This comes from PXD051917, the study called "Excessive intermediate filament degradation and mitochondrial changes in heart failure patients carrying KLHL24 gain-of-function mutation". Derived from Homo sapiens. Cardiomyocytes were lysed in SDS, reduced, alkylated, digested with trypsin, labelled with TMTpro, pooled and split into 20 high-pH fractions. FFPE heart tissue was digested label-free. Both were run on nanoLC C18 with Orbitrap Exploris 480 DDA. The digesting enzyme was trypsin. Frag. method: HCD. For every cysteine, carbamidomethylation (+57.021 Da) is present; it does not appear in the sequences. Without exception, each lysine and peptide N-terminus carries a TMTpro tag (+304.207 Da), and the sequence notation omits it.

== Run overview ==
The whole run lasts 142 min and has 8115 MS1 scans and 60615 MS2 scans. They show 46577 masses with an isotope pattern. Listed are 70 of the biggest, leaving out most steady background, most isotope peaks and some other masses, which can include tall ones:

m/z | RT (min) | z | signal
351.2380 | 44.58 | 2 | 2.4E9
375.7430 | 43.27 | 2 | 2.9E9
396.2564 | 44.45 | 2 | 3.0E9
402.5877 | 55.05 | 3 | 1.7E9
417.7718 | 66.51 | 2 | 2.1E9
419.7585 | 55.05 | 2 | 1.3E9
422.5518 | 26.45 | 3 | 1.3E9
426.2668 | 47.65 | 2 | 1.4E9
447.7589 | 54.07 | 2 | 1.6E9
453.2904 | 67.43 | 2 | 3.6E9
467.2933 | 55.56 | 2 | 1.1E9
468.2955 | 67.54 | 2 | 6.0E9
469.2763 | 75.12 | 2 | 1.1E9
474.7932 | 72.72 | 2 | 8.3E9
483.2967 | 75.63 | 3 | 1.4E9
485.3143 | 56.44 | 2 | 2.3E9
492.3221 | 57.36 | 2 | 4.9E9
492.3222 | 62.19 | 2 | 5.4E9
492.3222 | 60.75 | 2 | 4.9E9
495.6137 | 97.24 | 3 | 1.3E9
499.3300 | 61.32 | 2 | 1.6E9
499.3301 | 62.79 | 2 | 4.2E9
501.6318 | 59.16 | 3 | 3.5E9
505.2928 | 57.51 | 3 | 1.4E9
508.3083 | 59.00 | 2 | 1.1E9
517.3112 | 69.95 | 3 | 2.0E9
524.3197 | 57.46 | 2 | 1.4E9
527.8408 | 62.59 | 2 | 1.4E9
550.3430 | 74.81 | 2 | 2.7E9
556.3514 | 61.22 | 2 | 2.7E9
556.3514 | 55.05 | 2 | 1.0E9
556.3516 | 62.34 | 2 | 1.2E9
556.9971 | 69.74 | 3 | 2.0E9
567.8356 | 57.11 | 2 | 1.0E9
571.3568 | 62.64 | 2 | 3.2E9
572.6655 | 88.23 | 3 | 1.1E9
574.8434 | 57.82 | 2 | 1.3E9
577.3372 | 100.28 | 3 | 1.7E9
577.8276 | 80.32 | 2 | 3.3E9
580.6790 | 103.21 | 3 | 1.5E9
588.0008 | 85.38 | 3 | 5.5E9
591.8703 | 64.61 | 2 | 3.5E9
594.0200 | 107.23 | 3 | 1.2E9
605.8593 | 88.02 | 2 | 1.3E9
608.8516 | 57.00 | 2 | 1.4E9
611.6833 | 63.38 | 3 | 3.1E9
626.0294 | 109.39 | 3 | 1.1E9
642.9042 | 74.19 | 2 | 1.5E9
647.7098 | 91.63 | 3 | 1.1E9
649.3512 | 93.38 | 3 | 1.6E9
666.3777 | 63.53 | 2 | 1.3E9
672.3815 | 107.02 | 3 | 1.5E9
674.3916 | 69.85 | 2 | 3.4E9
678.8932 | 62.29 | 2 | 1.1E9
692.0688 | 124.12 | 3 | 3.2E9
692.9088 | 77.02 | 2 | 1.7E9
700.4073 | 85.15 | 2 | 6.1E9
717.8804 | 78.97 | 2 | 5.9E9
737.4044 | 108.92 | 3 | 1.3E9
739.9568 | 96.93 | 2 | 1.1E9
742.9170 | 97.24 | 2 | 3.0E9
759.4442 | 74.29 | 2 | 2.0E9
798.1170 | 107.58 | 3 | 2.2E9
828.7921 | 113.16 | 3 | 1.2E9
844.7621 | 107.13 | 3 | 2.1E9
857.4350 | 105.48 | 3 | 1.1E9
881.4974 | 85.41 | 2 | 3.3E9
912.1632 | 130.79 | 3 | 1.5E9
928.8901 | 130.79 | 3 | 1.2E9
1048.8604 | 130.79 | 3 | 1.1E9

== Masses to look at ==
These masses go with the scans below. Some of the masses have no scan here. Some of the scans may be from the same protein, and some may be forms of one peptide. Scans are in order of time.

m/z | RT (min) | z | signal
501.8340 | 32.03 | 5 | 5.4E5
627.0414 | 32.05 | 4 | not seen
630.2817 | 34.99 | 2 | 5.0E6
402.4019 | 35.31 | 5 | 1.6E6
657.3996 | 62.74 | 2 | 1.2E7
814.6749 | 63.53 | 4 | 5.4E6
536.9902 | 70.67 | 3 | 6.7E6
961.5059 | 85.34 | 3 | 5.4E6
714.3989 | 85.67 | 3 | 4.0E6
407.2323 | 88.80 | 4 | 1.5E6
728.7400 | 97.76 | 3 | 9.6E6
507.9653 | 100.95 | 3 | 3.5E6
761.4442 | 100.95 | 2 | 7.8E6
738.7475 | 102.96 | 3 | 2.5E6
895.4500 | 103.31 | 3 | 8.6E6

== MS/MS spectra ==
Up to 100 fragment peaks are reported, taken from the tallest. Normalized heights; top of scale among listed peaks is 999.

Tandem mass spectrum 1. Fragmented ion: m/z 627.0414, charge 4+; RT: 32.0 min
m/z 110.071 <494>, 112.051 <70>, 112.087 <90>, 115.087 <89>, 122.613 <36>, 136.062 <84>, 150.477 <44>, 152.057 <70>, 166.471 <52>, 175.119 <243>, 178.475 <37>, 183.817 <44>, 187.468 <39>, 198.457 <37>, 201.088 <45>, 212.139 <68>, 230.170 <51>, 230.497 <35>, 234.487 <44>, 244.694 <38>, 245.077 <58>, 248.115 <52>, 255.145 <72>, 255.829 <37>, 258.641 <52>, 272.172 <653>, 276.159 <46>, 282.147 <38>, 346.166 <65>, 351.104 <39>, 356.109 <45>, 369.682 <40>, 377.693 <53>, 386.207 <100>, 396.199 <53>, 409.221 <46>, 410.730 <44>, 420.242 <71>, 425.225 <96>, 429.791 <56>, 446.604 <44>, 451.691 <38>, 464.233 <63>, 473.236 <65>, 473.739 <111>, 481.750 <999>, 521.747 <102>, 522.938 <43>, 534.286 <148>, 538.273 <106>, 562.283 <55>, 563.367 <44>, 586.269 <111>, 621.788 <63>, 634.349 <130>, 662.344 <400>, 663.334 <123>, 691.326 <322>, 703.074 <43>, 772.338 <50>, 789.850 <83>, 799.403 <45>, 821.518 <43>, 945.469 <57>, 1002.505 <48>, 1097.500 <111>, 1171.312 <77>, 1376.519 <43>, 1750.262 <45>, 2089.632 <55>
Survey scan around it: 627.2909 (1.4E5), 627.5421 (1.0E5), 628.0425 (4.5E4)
Interpreted peaks: y1 +R 175.119 | y2 +P 272.172 | y4 +HE 538.273 | y8^2+ 481.750 | y14^2+ 789.850 | b1 +D 420.242 | b2 +N 534.286 | b3 +Q 662.344 | b4 +H 799.403 | b5^2+ +Q 464.233 | b6^2+ +D 521.747 | b7^2+ +E 586.269 | b8^2+ +A 621.788 | b11^2+ +EGD 772.338 | y2-17 255.145 | y6-17^2+ 396.199 | y8-17 945.469 | y8-17^2+ 473.236 | a3 634.349 | int. EA 201.088 | int. DE 245.077 | int. PGNR 425.225 | int. PGNRH 562.283 | int. PGNRHE 691.326 | imm H 110.071 | imm R-17 112.087
Peptide call: DNQHQDEAEGDPGNRHEPR (high)

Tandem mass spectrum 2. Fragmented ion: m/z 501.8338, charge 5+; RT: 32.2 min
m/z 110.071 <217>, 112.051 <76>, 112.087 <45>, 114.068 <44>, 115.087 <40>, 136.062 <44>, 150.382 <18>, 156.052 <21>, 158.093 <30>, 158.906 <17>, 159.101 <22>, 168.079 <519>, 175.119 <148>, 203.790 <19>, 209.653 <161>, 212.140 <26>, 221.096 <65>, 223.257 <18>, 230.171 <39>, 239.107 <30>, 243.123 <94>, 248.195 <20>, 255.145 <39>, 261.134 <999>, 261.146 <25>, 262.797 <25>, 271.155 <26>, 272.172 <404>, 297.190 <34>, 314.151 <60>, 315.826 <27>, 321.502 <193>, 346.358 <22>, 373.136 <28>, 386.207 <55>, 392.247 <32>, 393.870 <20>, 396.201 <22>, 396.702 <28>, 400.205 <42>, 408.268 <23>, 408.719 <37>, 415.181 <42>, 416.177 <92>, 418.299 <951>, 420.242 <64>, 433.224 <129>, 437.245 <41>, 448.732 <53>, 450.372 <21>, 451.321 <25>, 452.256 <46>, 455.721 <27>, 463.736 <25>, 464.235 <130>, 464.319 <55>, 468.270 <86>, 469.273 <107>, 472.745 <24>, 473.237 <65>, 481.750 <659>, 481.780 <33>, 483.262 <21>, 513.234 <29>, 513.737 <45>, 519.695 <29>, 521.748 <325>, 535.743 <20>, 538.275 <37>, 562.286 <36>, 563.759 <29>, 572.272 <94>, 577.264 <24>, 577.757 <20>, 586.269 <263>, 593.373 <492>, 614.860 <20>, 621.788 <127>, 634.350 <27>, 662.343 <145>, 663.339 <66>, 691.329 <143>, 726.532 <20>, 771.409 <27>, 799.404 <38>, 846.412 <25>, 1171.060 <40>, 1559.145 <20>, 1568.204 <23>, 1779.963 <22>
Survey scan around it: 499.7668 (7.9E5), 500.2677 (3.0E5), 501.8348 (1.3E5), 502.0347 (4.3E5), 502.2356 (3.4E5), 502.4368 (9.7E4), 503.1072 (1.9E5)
The same neutral mass as scan 1, at another charge and at about the same time. The peaks in common include that scan's b5^2+, b6^2+, b7^2+, b8^2+, y1, y2, y4 and y8^2+.
Interpreted peaks: y1 +R 175.119 | y2 +P 272.172 | y4 +HE 538.275 | y7^2+ +GNR 433.224 | y8^2+ +P 481.750 | y8^3+ 321.502 | b1 +D 420.242 | b3 +NQ 662.343 | b4 +H 799.404 | b4^2+ 400.205 | b5^2+ +Q 464.235 | b6^2+ +D 521.748 | b7^2+ +E 586.269 | b8^2+ +A 621.788 | y1-17 158.093 | y2-17 255.145 | y6-17^2+ 396.201 | y8-18^2+ 472.745 | y8-17^2+ 473.237 | b5-17^2+ 455.721 | b6-17^2+ 513.234 | b7-18^2+ 577.264 | b7-17^2+ 577.757 | a1 392.247 | a3 634.350 | a4 771.409 | int. QDE 373.136 | int. PGNRH 562.286 | int. PGNRHE 691.329 | imm H 110.071 | imm R-17 112.087
Peptide call: DNQHQDEAEGDPGNRHEPR (high)

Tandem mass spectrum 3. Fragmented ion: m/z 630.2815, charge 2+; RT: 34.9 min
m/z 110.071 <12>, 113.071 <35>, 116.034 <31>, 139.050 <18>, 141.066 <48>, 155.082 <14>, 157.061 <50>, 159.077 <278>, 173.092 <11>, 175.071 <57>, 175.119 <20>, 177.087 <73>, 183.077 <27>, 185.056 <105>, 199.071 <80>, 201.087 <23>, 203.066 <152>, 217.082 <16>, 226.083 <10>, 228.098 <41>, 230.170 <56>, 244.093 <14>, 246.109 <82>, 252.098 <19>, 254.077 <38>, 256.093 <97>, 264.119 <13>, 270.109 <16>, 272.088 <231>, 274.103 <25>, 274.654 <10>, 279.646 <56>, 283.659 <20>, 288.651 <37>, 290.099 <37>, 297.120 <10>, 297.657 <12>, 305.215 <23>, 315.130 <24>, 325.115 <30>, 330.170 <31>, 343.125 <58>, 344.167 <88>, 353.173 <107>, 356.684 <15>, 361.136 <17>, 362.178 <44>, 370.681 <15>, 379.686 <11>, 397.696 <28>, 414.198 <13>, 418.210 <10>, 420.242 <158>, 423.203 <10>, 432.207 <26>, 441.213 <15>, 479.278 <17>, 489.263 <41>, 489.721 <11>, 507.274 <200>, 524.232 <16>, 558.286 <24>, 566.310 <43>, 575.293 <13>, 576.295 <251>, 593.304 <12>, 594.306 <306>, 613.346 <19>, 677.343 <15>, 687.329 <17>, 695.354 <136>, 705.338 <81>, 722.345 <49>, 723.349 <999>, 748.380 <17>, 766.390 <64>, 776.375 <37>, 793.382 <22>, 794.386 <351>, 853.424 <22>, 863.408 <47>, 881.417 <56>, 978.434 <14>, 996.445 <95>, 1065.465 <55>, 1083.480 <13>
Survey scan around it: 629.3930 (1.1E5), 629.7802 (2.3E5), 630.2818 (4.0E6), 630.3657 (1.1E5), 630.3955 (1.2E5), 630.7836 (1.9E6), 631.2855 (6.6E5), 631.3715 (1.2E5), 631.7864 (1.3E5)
Interpreted peaks: y2 +AS 177.087 | y3 +S 264.119 | b1 +D 420.242 | b2 +S 507.274 | b3 +S 594.306 | b4 +E 723.349 | b5 +A 794.386 | b6 +S 881.417 | b7 +D 996.445 | b8 +S 1083.480 | y2-18 159.077 | y3-18 246.109 | y4-18 361.136 | b2-18 489.263 | b3-18 576.295 | b4-18 705.338 | b5-18 776.375 | b6-18 863.408 | b7-18 978.434 | b8-18 1065.465 | a2 479.278 | a3 566.310 | a4 695.354 | a5 766.390 | a6 853.424 | int. SS-18 157.061 | int. EA-28 173.092 | int. SS 175.071 | int. EA-18 183.077 | int. SD-18 185.056 | int. SE-18 199.071 | int. EA 201.087 | int. SD 203.066 | int. SE 217.082 | int. ASD-18 256.093 | int. SDS-18 272.088 | int. ASD 274.103 | int. SDS 290.099 | cleaved tag 305.215
Peptide call: DSSEASDSAS (high)

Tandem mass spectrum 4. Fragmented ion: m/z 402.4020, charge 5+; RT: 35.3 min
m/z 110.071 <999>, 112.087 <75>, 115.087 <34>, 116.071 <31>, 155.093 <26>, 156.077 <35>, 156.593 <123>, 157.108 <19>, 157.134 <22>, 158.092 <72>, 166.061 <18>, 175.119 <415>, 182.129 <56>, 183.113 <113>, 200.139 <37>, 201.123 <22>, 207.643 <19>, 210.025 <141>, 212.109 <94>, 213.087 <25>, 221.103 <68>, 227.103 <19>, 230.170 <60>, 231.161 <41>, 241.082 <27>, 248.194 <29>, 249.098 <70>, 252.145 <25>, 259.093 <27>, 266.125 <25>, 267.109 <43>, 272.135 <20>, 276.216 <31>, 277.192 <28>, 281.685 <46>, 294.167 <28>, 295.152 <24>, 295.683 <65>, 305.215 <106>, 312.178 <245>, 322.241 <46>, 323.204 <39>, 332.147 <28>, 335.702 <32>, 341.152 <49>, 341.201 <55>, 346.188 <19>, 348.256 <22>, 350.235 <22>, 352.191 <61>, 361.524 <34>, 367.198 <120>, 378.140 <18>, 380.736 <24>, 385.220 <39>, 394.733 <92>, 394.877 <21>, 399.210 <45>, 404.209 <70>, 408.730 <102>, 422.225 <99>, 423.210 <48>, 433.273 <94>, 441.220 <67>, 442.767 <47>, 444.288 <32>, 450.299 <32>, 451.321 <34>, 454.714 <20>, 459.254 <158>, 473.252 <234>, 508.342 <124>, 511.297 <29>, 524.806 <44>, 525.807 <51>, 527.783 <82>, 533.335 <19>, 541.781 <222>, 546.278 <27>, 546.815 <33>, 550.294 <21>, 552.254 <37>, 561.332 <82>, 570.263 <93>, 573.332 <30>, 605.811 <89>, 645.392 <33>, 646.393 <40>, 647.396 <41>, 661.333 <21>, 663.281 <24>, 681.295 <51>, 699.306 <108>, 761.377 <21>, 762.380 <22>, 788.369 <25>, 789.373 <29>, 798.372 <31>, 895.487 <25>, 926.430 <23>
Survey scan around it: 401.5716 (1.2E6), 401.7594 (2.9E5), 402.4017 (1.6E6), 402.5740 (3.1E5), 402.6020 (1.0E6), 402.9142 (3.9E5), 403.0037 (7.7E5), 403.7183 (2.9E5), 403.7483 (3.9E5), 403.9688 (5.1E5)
Interpreted peaks: y1 +R 175.119 | y2 +H 312.178 | y2^2+ 156.593 | y3 +E 441.220 | y4 +E 570.263 | y5 +E 699.306 | y6 +V 798.372 | y7 +Q 926.430 | b1^2+ +R 231.161 | b2^2+ +E 295.683 | b4^2+ +PE 408.730 | b5^2+ +E 473.252 | b6^2+ +H 541.781 | b6^3+ 361.524 | b7^2+ +Q 605.811 | b7^3+ 404.209 | y1-18 157.108 | y1-17 158.092 | y2-18 294.167 | y2-17 295.152 | y3-18 423.210 | y3-18^2+ 212.109 | y4-18 552.254 | y5-18 681.295 | y5-18^2+ 341.152 | y7-18^2+ 454.714 | b2-17 573.332 | int. EP 227.103 | int. EE-18 241.082 | int. EH-18 249.098 | int. EE 259.093 | int. HQ 266.125 | int. EH 267.109 | imm H 110.071 | imm R-17 112.087 | cleaved tag 305.215
Peptide call: REPEEHQVEEEHR (high)

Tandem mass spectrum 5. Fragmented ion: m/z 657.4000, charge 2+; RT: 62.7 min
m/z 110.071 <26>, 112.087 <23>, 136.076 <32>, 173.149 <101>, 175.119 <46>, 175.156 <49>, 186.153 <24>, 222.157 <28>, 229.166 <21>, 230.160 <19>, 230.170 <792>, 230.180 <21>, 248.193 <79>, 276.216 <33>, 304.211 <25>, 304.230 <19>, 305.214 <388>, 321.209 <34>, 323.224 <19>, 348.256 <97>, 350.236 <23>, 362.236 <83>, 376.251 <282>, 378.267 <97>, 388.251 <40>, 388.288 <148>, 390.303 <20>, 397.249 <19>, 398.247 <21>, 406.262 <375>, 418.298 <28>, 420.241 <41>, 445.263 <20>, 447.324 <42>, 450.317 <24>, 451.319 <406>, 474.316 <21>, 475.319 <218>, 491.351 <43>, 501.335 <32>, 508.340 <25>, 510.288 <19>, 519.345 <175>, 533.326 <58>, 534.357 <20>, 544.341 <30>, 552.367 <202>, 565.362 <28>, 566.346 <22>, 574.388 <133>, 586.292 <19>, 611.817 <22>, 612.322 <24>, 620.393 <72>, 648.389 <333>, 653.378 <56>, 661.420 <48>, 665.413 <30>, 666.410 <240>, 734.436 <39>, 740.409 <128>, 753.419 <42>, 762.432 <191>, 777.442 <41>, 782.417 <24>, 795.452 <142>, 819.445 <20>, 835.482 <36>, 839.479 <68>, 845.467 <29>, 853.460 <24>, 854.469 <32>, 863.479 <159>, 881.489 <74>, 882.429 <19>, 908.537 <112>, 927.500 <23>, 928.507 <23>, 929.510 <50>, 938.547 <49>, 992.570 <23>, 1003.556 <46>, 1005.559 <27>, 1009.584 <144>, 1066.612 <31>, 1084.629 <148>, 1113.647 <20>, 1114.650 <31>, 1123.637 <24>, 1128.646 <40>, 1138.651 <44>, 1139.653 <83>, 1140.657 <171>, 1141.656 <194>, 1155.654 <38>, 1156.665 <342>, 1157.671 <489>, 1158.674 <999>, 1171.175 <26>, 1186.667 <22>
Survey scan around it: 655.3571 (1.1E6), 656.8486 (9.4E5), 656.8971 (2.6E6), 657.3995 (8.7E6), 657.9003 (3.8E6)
Interpreted peaks: y1 +K 451.319 | y2 +D 566.346 | y3 +S 653.378 | y4 +S 740.409 | y5 +V 839.479 | y5^2+ 420.241 | y6 +V 938.547 | b1 +A 376.251 | b2 +V 475.319 | b3 +V 574.388 | b4 +S 661.420 | b6 +SD 863.479 | b6-18 845.467 | a1 348.256 | a2 447.324 | a6 835.482 | p-18^2+ 648.389 | cleaved tag 305.214
Peptide call: AVVSSDK (high)

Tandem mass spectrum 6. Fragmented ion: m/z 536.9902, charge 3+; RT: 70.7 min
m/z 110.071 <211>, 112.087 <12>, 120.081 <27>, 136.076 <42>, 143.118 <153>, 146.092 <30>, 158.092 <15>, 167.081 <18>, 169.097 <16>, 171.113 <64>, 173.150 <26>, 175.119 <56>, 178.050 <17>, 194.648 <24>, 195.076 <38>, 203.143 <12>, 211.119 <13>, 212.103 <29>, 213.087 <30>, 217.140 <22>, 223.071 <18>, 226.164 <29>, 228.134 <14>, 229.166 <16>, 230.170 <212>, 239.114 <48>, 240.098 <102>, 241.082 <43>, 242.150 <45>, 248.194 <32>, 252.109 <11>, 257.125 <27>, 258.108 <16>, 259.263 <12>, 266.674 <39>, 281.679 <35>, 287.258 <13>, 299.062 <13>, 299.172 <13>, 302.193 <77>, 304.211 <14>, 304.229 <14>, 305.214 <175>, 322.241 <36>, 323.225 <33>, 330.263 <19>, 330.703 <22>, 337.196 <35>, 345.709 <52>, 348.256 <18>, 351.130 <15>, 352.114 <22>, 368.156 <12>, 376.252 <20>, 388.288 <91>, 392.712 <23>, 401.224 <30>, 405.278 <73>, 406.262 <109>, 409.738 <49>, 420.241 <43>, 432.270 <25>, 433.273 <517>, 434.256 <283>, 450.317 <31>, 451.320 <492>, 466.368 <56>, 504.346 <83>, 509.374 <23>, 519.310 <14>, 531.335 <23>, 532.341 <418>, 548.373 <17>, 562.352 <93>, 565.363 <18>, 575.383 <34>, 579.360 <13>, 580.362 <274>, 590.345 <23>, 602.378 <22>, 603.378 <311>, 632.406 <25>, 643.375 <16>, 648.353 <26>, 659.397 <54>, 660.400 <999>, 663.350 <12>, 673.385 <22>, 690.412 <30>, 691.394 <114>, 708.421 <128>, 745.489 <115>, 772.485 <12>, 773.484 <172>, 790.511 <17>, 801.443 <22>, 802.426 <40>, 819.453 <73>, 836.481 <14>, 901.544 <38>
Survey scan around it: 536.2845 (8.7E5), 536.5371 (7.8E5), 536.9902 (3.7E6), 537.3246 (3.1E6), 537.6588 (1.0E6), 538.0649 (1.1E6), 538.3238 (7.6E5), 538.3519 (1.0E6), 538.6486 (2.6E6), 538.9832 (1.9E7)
Interpreted peaks: y1 +K 451.320 | y1^2+ 226.164 | y2 +E 580.362 | y3 +Q 708.421 | y4 +Q 836.481 | b1 +Q 433.273 | b2 +V 532.341 | b3 +A 603.378 | b4 +G 660.400 | b5 +L 773.484 | b6 +Q 901.544 | y2-18 562.352 | y2-18^2+ 281.679 | y3-18 690.412 | y3-17 691.394 | y3-18^2+ 345.709 | y4-17 819.453 | y4-18^2+ 409.738 | b4-17 643.375 | a1 405.278 | a2 504.346 | a3 575.383 | a4 632.406 | a5 745.489 | int. VA-28 143.118 | int. VA 171.113 | int. VAG 228.134 | int. QE-18 240.098 | int. LQ 242.150 | int. QQ 257.125 | int. QE 258.108 | int. GLQ 299.172 | cleaved tag 305.214
Peptide call: QVAGLQQEK (high)

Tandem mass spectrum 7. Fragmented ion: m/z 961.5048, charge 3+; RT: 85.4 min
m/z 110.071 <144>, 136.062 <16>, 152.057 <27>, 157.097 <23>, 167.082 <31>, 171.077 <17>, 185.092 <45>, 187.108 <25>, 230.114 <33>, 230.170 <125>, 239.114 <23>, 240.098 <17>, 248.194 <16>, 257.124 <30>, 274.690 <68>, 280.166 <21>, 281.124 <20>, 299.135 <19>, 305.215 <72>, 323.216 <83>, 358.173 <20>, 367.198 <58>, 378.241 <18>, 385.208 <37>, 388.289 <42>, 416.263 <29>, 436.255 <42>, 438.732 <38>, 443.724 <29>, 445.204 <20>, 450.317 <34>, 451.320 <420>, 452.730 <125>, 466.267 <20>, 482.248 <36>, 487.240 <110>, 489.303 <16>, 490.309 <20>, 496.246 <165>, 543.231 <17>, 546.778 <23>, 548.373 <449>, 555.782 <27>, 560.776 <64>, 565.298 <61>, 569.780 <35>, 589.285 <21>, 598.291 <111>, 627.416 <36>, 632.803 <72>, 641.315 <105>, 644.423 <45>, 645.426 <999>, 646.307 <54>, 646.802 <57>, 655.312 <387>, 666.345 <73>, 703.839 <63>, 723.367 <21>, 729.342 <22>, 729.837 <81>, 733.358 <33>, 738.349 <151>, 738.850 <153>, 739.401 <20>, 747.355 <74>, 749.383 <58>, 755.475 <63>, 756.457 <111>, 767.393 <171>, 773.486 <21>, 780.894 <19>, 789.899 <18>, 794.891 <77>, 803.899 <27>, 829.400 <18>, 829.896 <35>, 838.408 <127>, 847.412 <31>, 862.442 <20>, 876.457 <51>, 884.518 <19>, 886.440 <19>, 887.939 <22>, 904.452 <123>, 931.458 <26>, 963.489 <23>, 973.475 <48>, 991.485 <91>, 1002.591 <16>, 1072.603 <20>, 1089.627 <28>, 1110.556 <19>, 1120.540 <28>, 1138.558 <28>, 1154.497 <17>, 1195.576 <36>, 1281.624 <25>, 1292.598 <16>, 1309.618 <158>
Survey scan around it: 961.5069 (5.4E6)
Interpreted peaks: y1 +K 451.320 | y2 +P 548.373 | y2^2+ 274.690 | y3 +P 645.426 | y3^2+ 323.216 | y4 +Q 773.486 | y6 +TQ 1002.591 | y7 +S 1089.627 | b1 +M 436.255 | b2 +E 565.298 | b3 +T 666.345 | b4 +T 767.393 | b5 +H 904.452 | b5^2+ 452.730 | b6 +S 991.485 | b6^2+ 496.246 | b7 +F 1138.558 | b7^2+ 569.780 | b8 +G 1195.576 | b8^2+ 598.291 | b9 +N 1309.618 | b9^2+ 655.312 | b10^2+ +P 703.839 | b11^2+ +S 747.355 | b12^2+ +I 803.899 | b13^2+ +S 847.412 | y3-18 627.416 | y4-18 755.475 | y4-17 756.457 | y5-17 884.518 | y7-17 1072.603 | b4-18 749.383 | b5-18 886.440 | b5-18^2+ 443.724 | b6-18 973.475 | b6-18^2+ 487.240 | b7-18 1120.540 | b7-18^2+ 560.776 | b8-18^2+ 589.285 | b9-17 1292.598 | b9-18^2+ 646.307 | b9-17^2+ 646.802 | b11-18^2+ 738.349 | b12-18^2+ 794.891 | b13-18^2+ 838.408 | b14-18^2+ 887.939 | b15-18^2+ 931.458 | a4 739.401 | a5 876.457 | a6 963.489 | a7 1110.556 | a9 1281.624 | int. PS-28 157.097 | int. PS-18 167.082 | int. PS 185.092 | int. SV 187.108 | int. TQ 230.114 | int. TH 239.114 | int. QQ 257.124 | int. NPS-18 281.124 | int. NPS 299.135 | int. TQQ 358.173 | int. PSIS 385.208 | int. STQQ 445.204 | imm H 110.071 | cleaved tag 305.215 | b11-18^2+ M+1 738.850
Peptide call: METTHSFGNPSISVSTQQPPK as its M+1 isotope (high)

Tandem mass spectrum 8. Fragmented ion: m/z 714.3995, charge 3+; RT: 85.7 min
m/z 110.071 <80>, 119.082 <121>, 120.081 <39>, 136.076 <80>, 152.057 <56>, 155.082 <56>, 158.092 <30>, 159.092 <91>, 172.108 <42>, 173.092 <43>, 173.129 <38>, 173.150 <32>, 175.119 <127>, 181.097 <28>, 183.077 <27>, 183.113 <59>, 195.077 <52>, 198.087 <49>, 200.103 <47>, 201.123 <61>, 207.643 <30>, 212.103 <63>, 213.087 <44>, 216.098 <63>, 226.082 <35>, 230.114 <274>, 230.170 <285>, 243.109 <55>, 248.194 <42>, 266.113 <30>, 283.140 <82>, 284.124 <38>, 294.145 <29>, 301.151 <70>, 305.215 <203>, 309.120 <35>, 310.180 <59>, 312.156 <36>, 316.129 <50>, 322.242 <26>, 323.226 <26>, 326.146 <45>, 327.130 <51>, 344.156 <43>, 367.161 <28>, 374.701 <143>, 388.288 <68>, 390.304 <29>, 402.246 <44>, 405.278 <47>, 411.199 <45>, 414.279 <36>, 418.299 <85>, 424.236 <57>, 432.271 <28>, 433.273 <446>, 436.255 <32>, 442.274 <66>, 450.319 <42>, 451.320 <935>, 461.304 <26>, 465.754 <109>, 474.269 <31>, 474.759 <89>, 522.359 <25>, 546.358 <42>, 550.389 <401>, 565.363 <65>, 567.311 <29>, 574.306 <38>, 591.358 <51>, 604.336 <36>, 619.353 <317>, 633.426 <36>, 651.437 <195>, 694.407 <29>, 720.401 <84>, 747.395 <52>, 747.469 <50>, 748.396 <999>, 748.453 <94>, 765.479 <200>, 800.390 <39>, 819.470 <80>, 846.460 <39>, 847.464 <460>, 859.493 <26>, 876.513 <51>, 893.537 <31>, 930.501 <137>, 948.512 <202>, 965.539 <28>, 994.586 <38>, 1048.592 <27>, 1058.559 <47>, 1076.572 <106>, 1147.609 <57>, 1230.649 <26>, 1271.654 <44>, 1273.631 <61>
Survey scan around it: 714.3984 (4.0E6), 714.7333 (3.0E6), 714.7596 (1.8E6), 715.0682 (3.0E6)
Interpreted peaks: y1 +K 451.320 | y2 +V 550.389 | y3 +T 651.437 | y4 +N 765.479 | y5 +Q 893.537 | y6 +T 994.586 | b1 +Q 433.273 | b2 +W 619.353 | b3 +E 748.396 | b4 +V 847.464 | b5 +T 948.512 | b6 +Q 1076.572 | b7 +A 1147.609 | y3-18 633.426 | y4-18 747.469 | y4-17 748.453 | y5-17 876.513 | y7-17 1048.592 | b5-18 930.501 | b6-18 1058.559 | b8-18 1230.649 | a1 405.278 | a2 591.358 | a3 720.401 | a4 819.470 | int. AT-18 155.082 | int. QA-28 172.108 | int. AT 173.092 | int. VT-28 173.129 | int. VT-18 183.113 | int. NT-18 198.087 | int. QA 200.103 | int. VT 201.123 | int. TQ-18 212.103 | int. NT 216.098 | int. TQ 230.114 | int. QN 243.109 | int. TQA-18 283.140 | int. TQA 301.151 | int. WE 316.129 | int. TQN-18 326.146 | int. TQN 344.156 | imm W 159.092 | cleaved tag 305.215
Peptide call: QWEVTQATQNTVK (high)

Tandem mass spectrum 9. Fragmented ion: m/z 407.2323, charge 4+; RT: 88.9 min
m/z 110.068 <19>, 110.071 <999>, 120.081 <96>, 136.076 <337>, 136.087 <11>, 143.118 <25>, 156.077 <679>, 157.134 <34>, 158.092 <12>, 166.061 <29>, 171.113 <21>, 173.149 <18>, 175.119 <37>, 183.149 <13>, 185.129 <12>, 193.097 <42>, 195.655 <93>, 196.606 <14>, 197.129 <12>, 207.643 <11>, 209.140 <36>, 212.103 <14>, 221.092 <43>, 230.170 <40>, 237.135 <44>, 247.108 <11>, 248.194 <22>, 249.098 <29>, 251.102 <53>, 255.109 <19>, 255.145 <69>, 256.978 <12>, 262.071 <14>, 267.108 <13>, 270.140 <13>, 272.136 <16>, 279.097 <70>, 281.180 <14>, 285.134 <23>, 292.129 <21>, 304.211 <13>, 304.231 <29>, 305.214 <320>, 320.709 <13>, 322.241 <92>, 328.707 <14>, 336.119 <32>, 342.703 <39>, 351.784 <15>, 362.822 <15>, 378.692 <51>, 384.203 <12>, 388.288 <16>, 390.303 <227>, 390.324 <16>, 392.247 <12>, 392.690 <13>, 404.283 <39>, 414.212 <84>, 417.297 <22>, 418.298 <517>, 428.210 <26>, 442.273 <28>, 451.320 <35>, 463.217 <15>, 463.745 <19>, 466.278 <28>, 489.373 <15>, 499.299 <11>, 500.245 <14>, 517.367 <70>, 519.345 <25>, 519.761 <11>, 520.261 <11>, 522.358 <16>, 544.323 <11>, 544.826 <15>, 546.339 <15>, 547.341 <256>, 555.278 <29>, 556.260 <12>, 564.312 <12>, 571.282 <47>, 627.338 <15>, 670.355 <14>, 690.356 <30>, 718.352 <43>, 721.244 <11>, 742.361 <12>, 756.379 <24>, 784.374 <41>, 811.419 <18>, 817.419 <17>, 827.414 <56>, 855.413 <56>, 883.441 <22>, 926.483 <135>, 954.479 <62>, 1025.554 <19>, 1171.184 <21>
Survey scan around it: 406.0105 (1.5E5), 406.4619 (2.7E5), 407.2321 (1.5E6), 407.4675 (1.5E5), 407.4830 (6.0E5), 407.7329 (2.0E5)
Interpreted peaks: y1 +H 156.077 | y2 +V 255.145 | y3^2+ +H 196.606 | y4^2+ +F 270.140 | y7^2+ +DRD 463.217 | y8^2+ +L 519.761 | y9^2+ +A 555.278 | b1 +I 418.298 | b2 +V 517.367 | b7^2+ 544.323 | y2-18 237.135 | a1 390.303 | a2 489.373 | int. VA-28 143.118 | int. AL-28 157.134 | int. VA 171.113 | int. AL 185.129 | int. DR 272.136 | int. FH 285.134 | int. FHV 384.203 | int. LDRD 500.245 | int. RDFH 556.260 | imm H 110.071 | imm F 120.081 | cleaved tag 305.214 | y8^2+ M+1 520.261 | b7^2+ M+1 544.826
Peptide call: IVALDRDFHVH (high)

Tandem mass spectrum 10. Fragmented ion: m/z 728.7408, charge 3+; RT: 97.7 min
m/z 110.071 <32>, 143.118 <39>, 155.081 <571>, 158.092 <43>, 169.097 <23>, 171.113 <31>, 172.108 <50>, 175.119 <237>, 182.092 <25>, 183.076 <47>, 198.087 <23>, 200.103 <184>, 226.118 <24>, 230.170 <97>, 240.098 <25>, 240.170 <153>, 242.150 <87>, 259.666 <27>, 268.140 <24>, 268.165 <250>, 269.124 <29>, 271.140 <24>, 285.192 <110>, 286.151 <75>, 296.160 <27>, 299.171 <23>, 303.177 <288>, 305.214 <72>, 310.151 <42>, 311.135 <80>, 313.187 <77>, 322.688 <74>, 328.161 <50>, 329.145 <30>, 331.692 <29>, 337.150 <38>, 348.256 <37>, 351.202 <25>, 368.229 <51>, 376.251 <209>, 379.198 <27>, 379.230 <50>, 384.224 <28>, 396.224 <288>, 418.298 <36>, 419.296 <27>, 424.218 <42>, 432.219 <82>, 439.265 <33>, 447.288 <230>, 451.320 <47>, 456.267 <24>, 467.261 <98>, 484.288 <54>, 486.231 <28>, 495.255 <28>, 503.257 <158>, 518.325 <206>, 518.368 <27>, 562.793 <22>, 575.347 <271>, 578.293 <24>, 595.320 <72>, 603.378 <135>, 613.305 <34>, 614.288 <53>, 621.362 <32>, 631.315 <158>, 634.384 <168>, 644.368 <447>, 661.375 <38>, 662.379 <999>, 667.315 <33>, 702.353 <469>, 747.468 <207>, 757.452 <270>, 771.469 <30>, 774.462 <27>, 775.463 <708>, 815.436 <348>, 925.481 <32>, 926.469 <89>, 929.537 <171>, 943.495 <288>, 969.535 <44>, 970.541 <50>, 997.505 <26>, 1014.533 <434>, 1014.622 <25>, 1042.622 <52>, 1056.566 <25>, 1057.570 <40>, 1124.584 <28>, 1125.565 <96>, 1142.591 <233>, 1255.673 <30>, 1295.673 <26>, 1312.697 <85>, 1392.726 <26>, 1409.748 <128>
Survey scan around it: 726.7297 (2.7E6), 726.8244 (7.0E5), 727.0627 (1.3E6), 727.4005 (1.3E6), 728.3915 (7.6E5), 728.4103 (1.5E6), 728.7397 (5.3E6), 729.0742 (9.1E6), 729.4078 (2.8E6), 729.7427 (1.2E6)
Interpreted peaks: y1 +R 175.119 | y2 +Q 303.177 | y3 +E 432.219 | y4 +A 503.257 | y5 +Q 631.315 | y6 +A 702.353 | y7 +L 815.436 | y8 +Q 943.495 | y9 +A 1014.533 | y10 +Q 1142.591 | y11 +L 1255.673 | y12 +G 1312.697 | y13 +P 1409.748 | b1 +A 376.251 | b2 +A 447.288 | b3 +A 518.325 | b4 +G 575.347 | b5 +S 662.379 | b6 +L 775.463 | b8 +PG 929.537 | b9 +L 1042.622 | y1-17 158.092 | y2-17 286.151 | y4-17 486.231 | y5-18 613.305 | y5-17 614.288 | y8-18 925.481 | y8-17 926.469 | y9-17 997.505 | y10-18 1124.584 | y10-17 1125.565 | y10-18^2+ 562.793 | y12-17 1295.673 | y13-17 1392.726 | b5-18 644.368 | b6-18 757.452 | a1 348.256 | a2 419.296 | a5 634.384 | a6 747.468 | a9 1014.622 | int. GL-28 143.118 | int. PG 155.081 | int. GL 171.113 | int. QA-28 172.108 | int. QA 200.103 | int. LQ 242.150 | int. LPG 268.165 | int. AQA 271.140 | int. GLQ 299.171 | int. QAE-18 311.135 | int. LQA 313.187 | int. QAQ 328.161 | int. QAE 329.145 | int. AQLA 384.224 | int. PGLQ 396.224 | int. PGLQA 467.261 | int. PGLQAQ 595.320 | cleaved tag 305.214
Peptide call: AAAGSLPGLQAQLAQAEQR (high)

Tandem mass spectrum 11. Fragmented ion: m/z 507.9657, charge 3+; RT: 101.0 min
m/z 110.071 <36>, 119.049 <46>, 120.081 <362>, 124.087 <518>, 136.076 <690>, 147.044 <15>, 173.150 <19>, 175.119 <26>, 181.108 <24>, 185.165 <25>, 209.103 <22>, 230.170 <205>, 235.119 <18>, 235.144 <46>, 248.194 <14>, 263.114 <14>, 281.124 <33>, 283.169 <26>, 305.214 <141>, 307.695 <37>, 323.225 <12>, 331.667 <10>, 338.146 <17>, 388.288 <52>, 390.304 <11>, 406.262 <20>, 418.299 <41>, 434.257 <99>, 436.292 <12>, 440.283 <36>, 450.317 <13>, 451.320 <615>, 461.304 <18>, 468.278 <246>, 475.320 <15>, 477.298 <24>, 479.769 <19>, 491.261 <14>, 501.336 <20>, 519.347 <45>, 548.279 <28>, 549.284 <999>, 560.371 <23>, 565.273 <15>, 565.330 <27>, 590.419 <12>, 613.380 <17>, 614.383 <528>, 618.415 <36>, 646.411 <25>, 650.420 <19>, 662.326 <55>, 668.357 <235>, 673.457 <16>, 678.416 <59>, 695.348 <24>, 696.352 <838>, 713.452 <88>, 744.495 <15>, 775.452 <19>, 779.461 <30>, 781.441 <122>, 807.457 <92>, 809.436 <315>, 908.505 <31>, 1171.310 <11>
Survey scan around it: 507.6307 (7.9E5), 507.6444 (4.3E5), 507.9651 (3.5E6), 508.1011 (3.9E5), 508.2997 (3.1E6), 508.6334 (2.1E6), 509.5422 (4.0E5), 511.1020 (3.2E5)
Interpreted peaks: y1 +K 451.320 | y2 +Y 614.383 | y2^2+ 307.695 | y3 +V 713.452 | b1 +E 434.257 | b2 +D 549.284 | b3 +F 696.352 | b4 +L 809.436 | b5 +V 908.505 | a1 406.262 | a3 668.357 | a4 781.441 | imm F 120.081 | imm Y 136.076 | cleaved tag 305.214
Peptide call: EDFLVYK (high)

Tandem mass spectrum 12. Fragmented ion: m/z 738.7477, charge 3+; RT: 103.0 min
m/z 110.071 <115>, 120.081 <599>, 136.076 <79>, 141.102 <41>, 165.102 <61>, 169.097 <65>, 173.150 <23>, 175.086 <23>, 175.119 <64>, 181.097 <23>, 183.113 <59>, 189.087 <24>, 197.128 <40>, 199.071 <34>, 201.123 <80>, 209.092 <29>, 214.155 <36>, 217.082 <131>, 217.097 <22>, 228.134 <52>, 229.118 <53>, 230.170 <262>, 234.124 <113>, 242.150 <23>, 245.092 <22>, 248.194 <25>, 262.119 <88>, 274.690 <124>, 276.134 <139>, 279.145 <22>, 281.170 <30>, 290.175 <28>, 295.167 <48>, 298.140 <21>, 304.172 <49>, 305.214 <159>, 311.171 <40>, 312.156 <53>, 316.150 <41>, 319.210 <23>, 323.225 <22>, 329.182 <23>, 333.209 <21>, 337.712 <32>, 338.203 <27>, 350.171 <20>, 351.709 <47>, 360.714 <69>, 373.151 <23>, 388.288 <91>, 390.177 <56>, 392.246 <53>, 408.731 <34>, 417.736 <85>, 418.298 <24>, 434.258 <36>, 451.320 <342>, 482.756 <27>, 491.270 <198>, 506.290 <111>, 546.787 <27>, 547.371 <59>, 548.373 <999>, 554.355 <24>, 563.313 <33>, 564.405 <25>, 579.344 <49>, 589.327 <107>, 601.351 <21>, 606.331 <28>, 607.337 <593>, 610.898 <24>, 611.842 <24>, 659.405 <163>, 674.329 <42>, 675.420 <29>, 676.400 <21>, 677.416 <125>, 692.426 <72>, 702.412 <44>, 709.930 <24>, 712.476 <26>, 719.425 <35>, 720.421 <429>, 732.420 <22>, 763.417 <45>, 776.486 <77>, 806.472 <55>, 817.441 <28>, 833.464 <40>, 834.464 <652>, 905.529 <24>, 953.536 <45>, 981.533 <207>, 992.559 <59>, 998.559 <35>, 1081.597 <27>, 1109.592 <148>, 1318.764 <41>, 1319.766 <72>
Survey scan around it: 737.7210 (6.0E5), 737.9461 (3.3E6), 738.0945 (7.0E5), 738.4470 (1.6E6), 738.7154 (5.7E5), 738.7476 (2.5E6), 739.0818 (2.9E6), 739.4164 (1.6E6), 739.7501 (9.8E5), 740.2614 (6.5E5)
Interpreted peaks: y1 +K 451.320 | y2 +P 548.373 | y2^2+ 274.690 | y3 +E 677.416 | y4 +V 776.486 | y5 +E 905.529 | y6 +S 992.559 | b1 +S 392.246 | b2 +N 506.290 | b3 +T 607.337 | b4 +L 720.421 | b5 +N 834.464 | b6 +F 981.533 | b7 +Q 1109.592 | y3-18 659.405 | b3-18 589.327 | b4-18 702.412 | b5-17 817.441 | a3 579.344 | a4 692.426 | a5 806.472 | a6 953.536 | a7 1081.597 | int. IS-18 183.113 | int. SE-28 189.087 | int. SE-18 199.071 | int. IS 201.123 | int. QI-28 214.155 | int. SE 217.082 | int. LN 228.134 | int. EV 229.118 | int. NF-28 234.124 | int. QI 242.150 | int. NF 262.119 | int. FQ 276.134 | int. SEV-18 298.140 | int. NTL-18 311.171 | int. SEV 316.150 | int. NTL 329.182 | int. NFQ 390.177 | imm F 120.081 | cleaved tag 305.214
Peptide call: SNTLNFQISEVEPK (high)

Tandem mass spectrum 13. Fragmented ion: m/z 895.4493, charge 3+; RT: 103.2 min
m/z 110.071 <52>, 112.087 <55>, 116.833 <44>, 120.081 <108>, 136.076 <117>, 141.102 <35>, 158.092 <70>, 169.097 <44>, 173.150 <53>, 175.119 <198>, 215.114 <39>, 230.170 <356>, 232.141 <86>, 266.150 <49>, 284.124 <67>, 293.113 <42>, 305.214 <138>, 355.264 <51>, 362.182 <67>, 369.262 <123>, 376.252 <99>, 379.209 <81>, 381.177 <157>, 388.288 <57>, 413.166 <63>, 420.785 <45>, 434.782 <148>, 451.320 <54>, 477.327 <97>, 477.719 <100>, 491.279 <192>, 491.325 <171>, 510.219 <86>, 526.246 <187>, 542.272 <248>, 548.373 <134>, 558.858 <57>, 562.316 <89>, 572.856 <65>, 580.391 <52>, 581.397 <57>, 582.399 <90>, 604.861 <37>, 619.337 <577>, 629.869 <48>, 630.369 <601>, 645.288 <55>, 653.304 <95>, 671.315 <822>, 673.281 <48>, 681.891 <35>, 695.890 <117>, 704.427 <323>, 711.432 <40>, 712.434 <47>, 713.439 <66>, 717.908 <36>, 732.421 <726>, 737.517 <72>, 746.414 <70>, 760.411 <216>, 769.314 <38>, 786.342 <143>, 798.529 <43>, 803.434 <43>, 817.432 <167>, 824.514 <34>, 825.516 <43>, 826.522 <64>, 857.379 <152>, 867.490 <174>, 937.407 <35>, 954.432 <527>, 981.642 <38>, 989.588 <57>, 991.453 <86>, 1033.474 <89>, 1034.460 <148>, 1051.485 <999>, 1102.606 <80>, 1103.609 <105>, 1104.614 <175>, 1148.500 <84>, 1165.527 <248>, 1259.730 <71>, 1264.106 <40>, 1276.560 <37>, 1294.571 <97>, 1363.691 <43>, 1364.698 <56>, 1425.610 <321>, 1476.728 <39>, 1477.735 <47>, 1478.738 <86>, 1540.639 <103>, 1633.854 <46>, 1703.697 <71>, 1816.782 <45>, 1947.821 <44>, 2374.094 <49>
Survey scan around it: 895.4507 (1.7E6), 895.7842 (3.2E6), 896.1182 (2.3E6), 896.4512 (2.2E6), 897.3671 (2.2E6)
Interpreted peaks: y1 +R 175.119 | y2 +G 232.141 | y3 +F 379.209 | y4 +Y 542.272 | y5 +E 671.315 | y6 +D 786.342 | y7 +A 857.379 | y8 +P 954.432 | y8^2+ 477.719 | y9 +P 1051.485 | y9^2+ 526.246 | y10 +N 1165.527 | y11 +E 1294.571 | y12 +M 1425.610 | y13 +D 1540.639 | y14 +Y 1703.697 | y15 +L 1816.782 | y16 +M 1947.821 | b1 +K 737.517 | b1^2+ 369.262 | b2^2+ +M 434.782 | b3 +L 981.642 | b3^2+ 491.325 | b4^2+ +Y 572.856 | b5 +D 1259.730 | b5^2+ 630.369 | b6^2+ +M 695.890 | b7^2+ +E 760.411 | b8 +N 1633.854 | b8^2+ 817.432 | y1-17 158.092 | y2-17 215.114 | y3-17 362.182 | y5-18 653.304 | y6-17 769.314 | y8-17 937.407 | y9-18 1033.474 | y9-17 1034.460 | y10-17 1148.500 | y11-18 1276.560 | int. PA-28 141.102 | int. PA 169.097 | int. PPA 266.150 | int. PAD 284.124 | int. EY 293.113 | int. PPAD 381.177 | int. PADE 413.166 | int. PPADE 510.219 | int. PPADEY 673.281 | imm R-17 112.087 | imm F 120.081 | imm Y 136.076 | cleaved tag 305.214
Peptide call: KMLYDMENPPADEYFGR (high)

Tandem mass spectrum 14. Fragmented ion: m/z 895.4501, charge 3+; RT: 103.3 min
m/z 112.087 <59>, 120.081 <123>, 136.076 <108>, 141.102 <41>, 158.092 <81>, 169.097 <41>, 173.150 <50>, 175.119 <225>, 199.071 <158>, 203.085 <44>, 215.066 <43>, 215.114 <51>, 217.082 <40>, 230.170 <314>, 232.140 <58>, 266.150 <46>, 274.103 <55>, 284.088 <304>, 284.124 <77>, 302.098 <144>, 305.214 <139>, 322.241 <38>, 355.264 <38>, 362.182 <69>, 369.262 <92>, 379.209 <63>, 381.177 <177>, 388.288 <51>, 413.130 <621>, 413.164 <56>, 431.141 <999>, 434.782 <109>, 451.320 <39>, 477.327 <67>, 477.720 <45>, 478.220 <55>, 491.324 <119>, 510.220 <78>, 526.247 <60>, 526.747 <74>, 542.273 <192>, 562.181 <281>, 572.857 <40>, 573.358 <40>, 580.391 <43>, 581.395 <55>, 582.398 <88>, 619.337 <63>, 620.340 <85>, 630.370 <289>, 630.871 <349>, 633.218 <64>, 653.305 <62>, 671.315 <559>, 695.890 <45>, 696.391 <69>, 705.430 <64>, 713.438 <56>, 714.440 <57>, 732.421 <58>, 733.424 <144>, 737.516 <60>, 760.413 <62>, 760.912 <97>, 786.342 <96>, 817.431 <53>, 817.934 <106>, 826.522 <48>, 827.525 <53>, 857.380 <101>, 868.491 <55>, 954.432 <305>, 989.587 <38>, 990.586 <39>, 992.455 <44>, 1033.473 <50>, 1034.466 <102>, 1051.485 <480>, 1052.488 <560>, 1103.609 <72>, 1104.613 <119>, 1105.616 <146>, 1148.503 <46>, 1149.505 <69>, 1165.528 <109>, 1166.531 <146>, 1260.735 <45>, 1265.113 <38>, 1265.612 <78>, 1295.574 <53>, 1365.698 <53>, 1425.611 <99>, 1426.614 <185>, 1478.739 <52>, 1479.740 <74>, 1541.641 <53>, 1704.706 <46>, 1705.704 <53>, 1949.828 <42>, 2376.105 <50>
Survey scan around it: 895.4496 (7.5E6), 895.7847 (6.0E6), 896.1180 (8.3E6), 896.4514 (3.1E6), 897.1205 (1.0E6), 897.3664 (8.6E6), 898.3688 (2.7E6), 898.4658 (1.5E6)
The same precursor as scan 13 and at about the same time. Recurring here: scan 13's y6, y7, y8, y8^2+, y9, y9^2+, y10 and y12.
Interpreted peaks: y1 +R 175.119 | y2 +G 232.140 | y3 +F 379.209 | y4 +Y 542.273 | y5 +E 671.315 | y6 +D 786.342 | y7 +A 857.380 | y8 +P 954.432 | y8^2+ 477.720 | y9 +P 1051.485 | y9^2+ 526.247 | y10 +N 1165.528 | y12 +ME 1425.611 | b1 +K 737.516 | b1^2+ 369.262 | b2^2+ +M 434.782 | b3^2+ +L 491.324 | b4^2+ +Y 572.857 | b5^2+ +D 630.370 | b6^2+ +M 695.890 | b7^2+ +E 760.413 | b8^2+ +N 817.431 | y1-17 158.092 | y2-17 215.114 | y3-17 362.182 | y5-18 653.305 | y9-18 1033.473 | y9-17 1034.466 | y10-17 1148.503 | int. PPA 266.150 | int. PAD 284.124 | int. PPAD 381.177 | int. PADE 413.164 | int. PPADE 510.220 | imm R-17 112.087 | imm F 120.081 | imm Y 136.076 | cleaved tag 305.214 | y9^2+ M+1 526.747 | b4^2+ M+1 573.358 | b5^2+ M+1 630.871 | b6^2+ M+1 696.391 | b7^2+ M+1 760.912 | y9 M+1 1052.488 | y10 M+1 1166.531
Peptide call: KMLYDMENPPADEYFGR (high)

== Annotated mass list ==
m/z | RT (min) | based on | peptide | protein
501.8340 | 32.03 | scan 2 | DNQHQDEAEGDPGNRHEPR | GOLIM4
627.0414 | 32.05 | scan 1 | DNQHQDEAEGDPGNRHEPR | GOLIM4
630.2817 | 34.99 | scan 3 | DSSEASDSAS | NAA10
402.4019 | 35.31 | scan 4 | REPEEHQVEEEHR | GOLIM4
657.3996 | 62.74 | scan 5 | AVVSSDK | PPWD1
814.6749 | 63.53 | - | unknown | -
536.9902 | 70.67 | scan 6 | QVAGLQQEK | FYCO1
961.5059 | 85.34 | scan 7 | METTHSFGNPSISVSTQQPPK as its M+1 isotope | LPP
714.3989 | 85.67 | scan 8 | QWEVTQATQNTVK | FYCO1
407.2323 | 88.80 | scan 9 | IVALDRDFHVH | LPP
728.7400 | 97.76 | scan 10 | AAAGSLPGLQAQLAQAEQR | FYCO1
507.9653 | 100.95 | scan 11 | EDFLVYK | GOLIM4
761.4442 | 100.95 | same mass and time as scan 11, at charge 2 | EDFLVYK | GOLIM4
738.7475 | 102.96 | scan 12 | SNTLNFQISEVEPK | NAA10 (or a close relative)
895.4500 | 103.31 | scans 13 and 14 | KMLYDMENPPADEYFGR | LPP

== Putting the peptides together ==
- Scans 1, 2, 4 and 11: 3 peptides of Golgi integral membrane protein 4 (GOLIM4, O00461). These scans cover residues 87-93, 328-340 and 509-527 of its 696 residues.
- Scans 3 and 12: 2 peptides of N-alpha-acetyltransferase 10 (NAA10, P41227). These scans cover residues 123-136 and 226-235 of its 235 residues. 1 of the peptides could also come from a close relative.
- Scans 6, 8 and 10: 3 peptides of FYVE and coiled-coil domain-containing protein 1 (FYCO1, Q9BQS8). These scans cover residues 301-313, 950-958 and 970-988 of its 1478 residues.
- Scans 7, 9, 13 and 14: 3 peptides of Lipoma-preferred partner (LPP, Q93052). These scans cover residues 23-43, 399-415 and 555-565 of its 612 residues.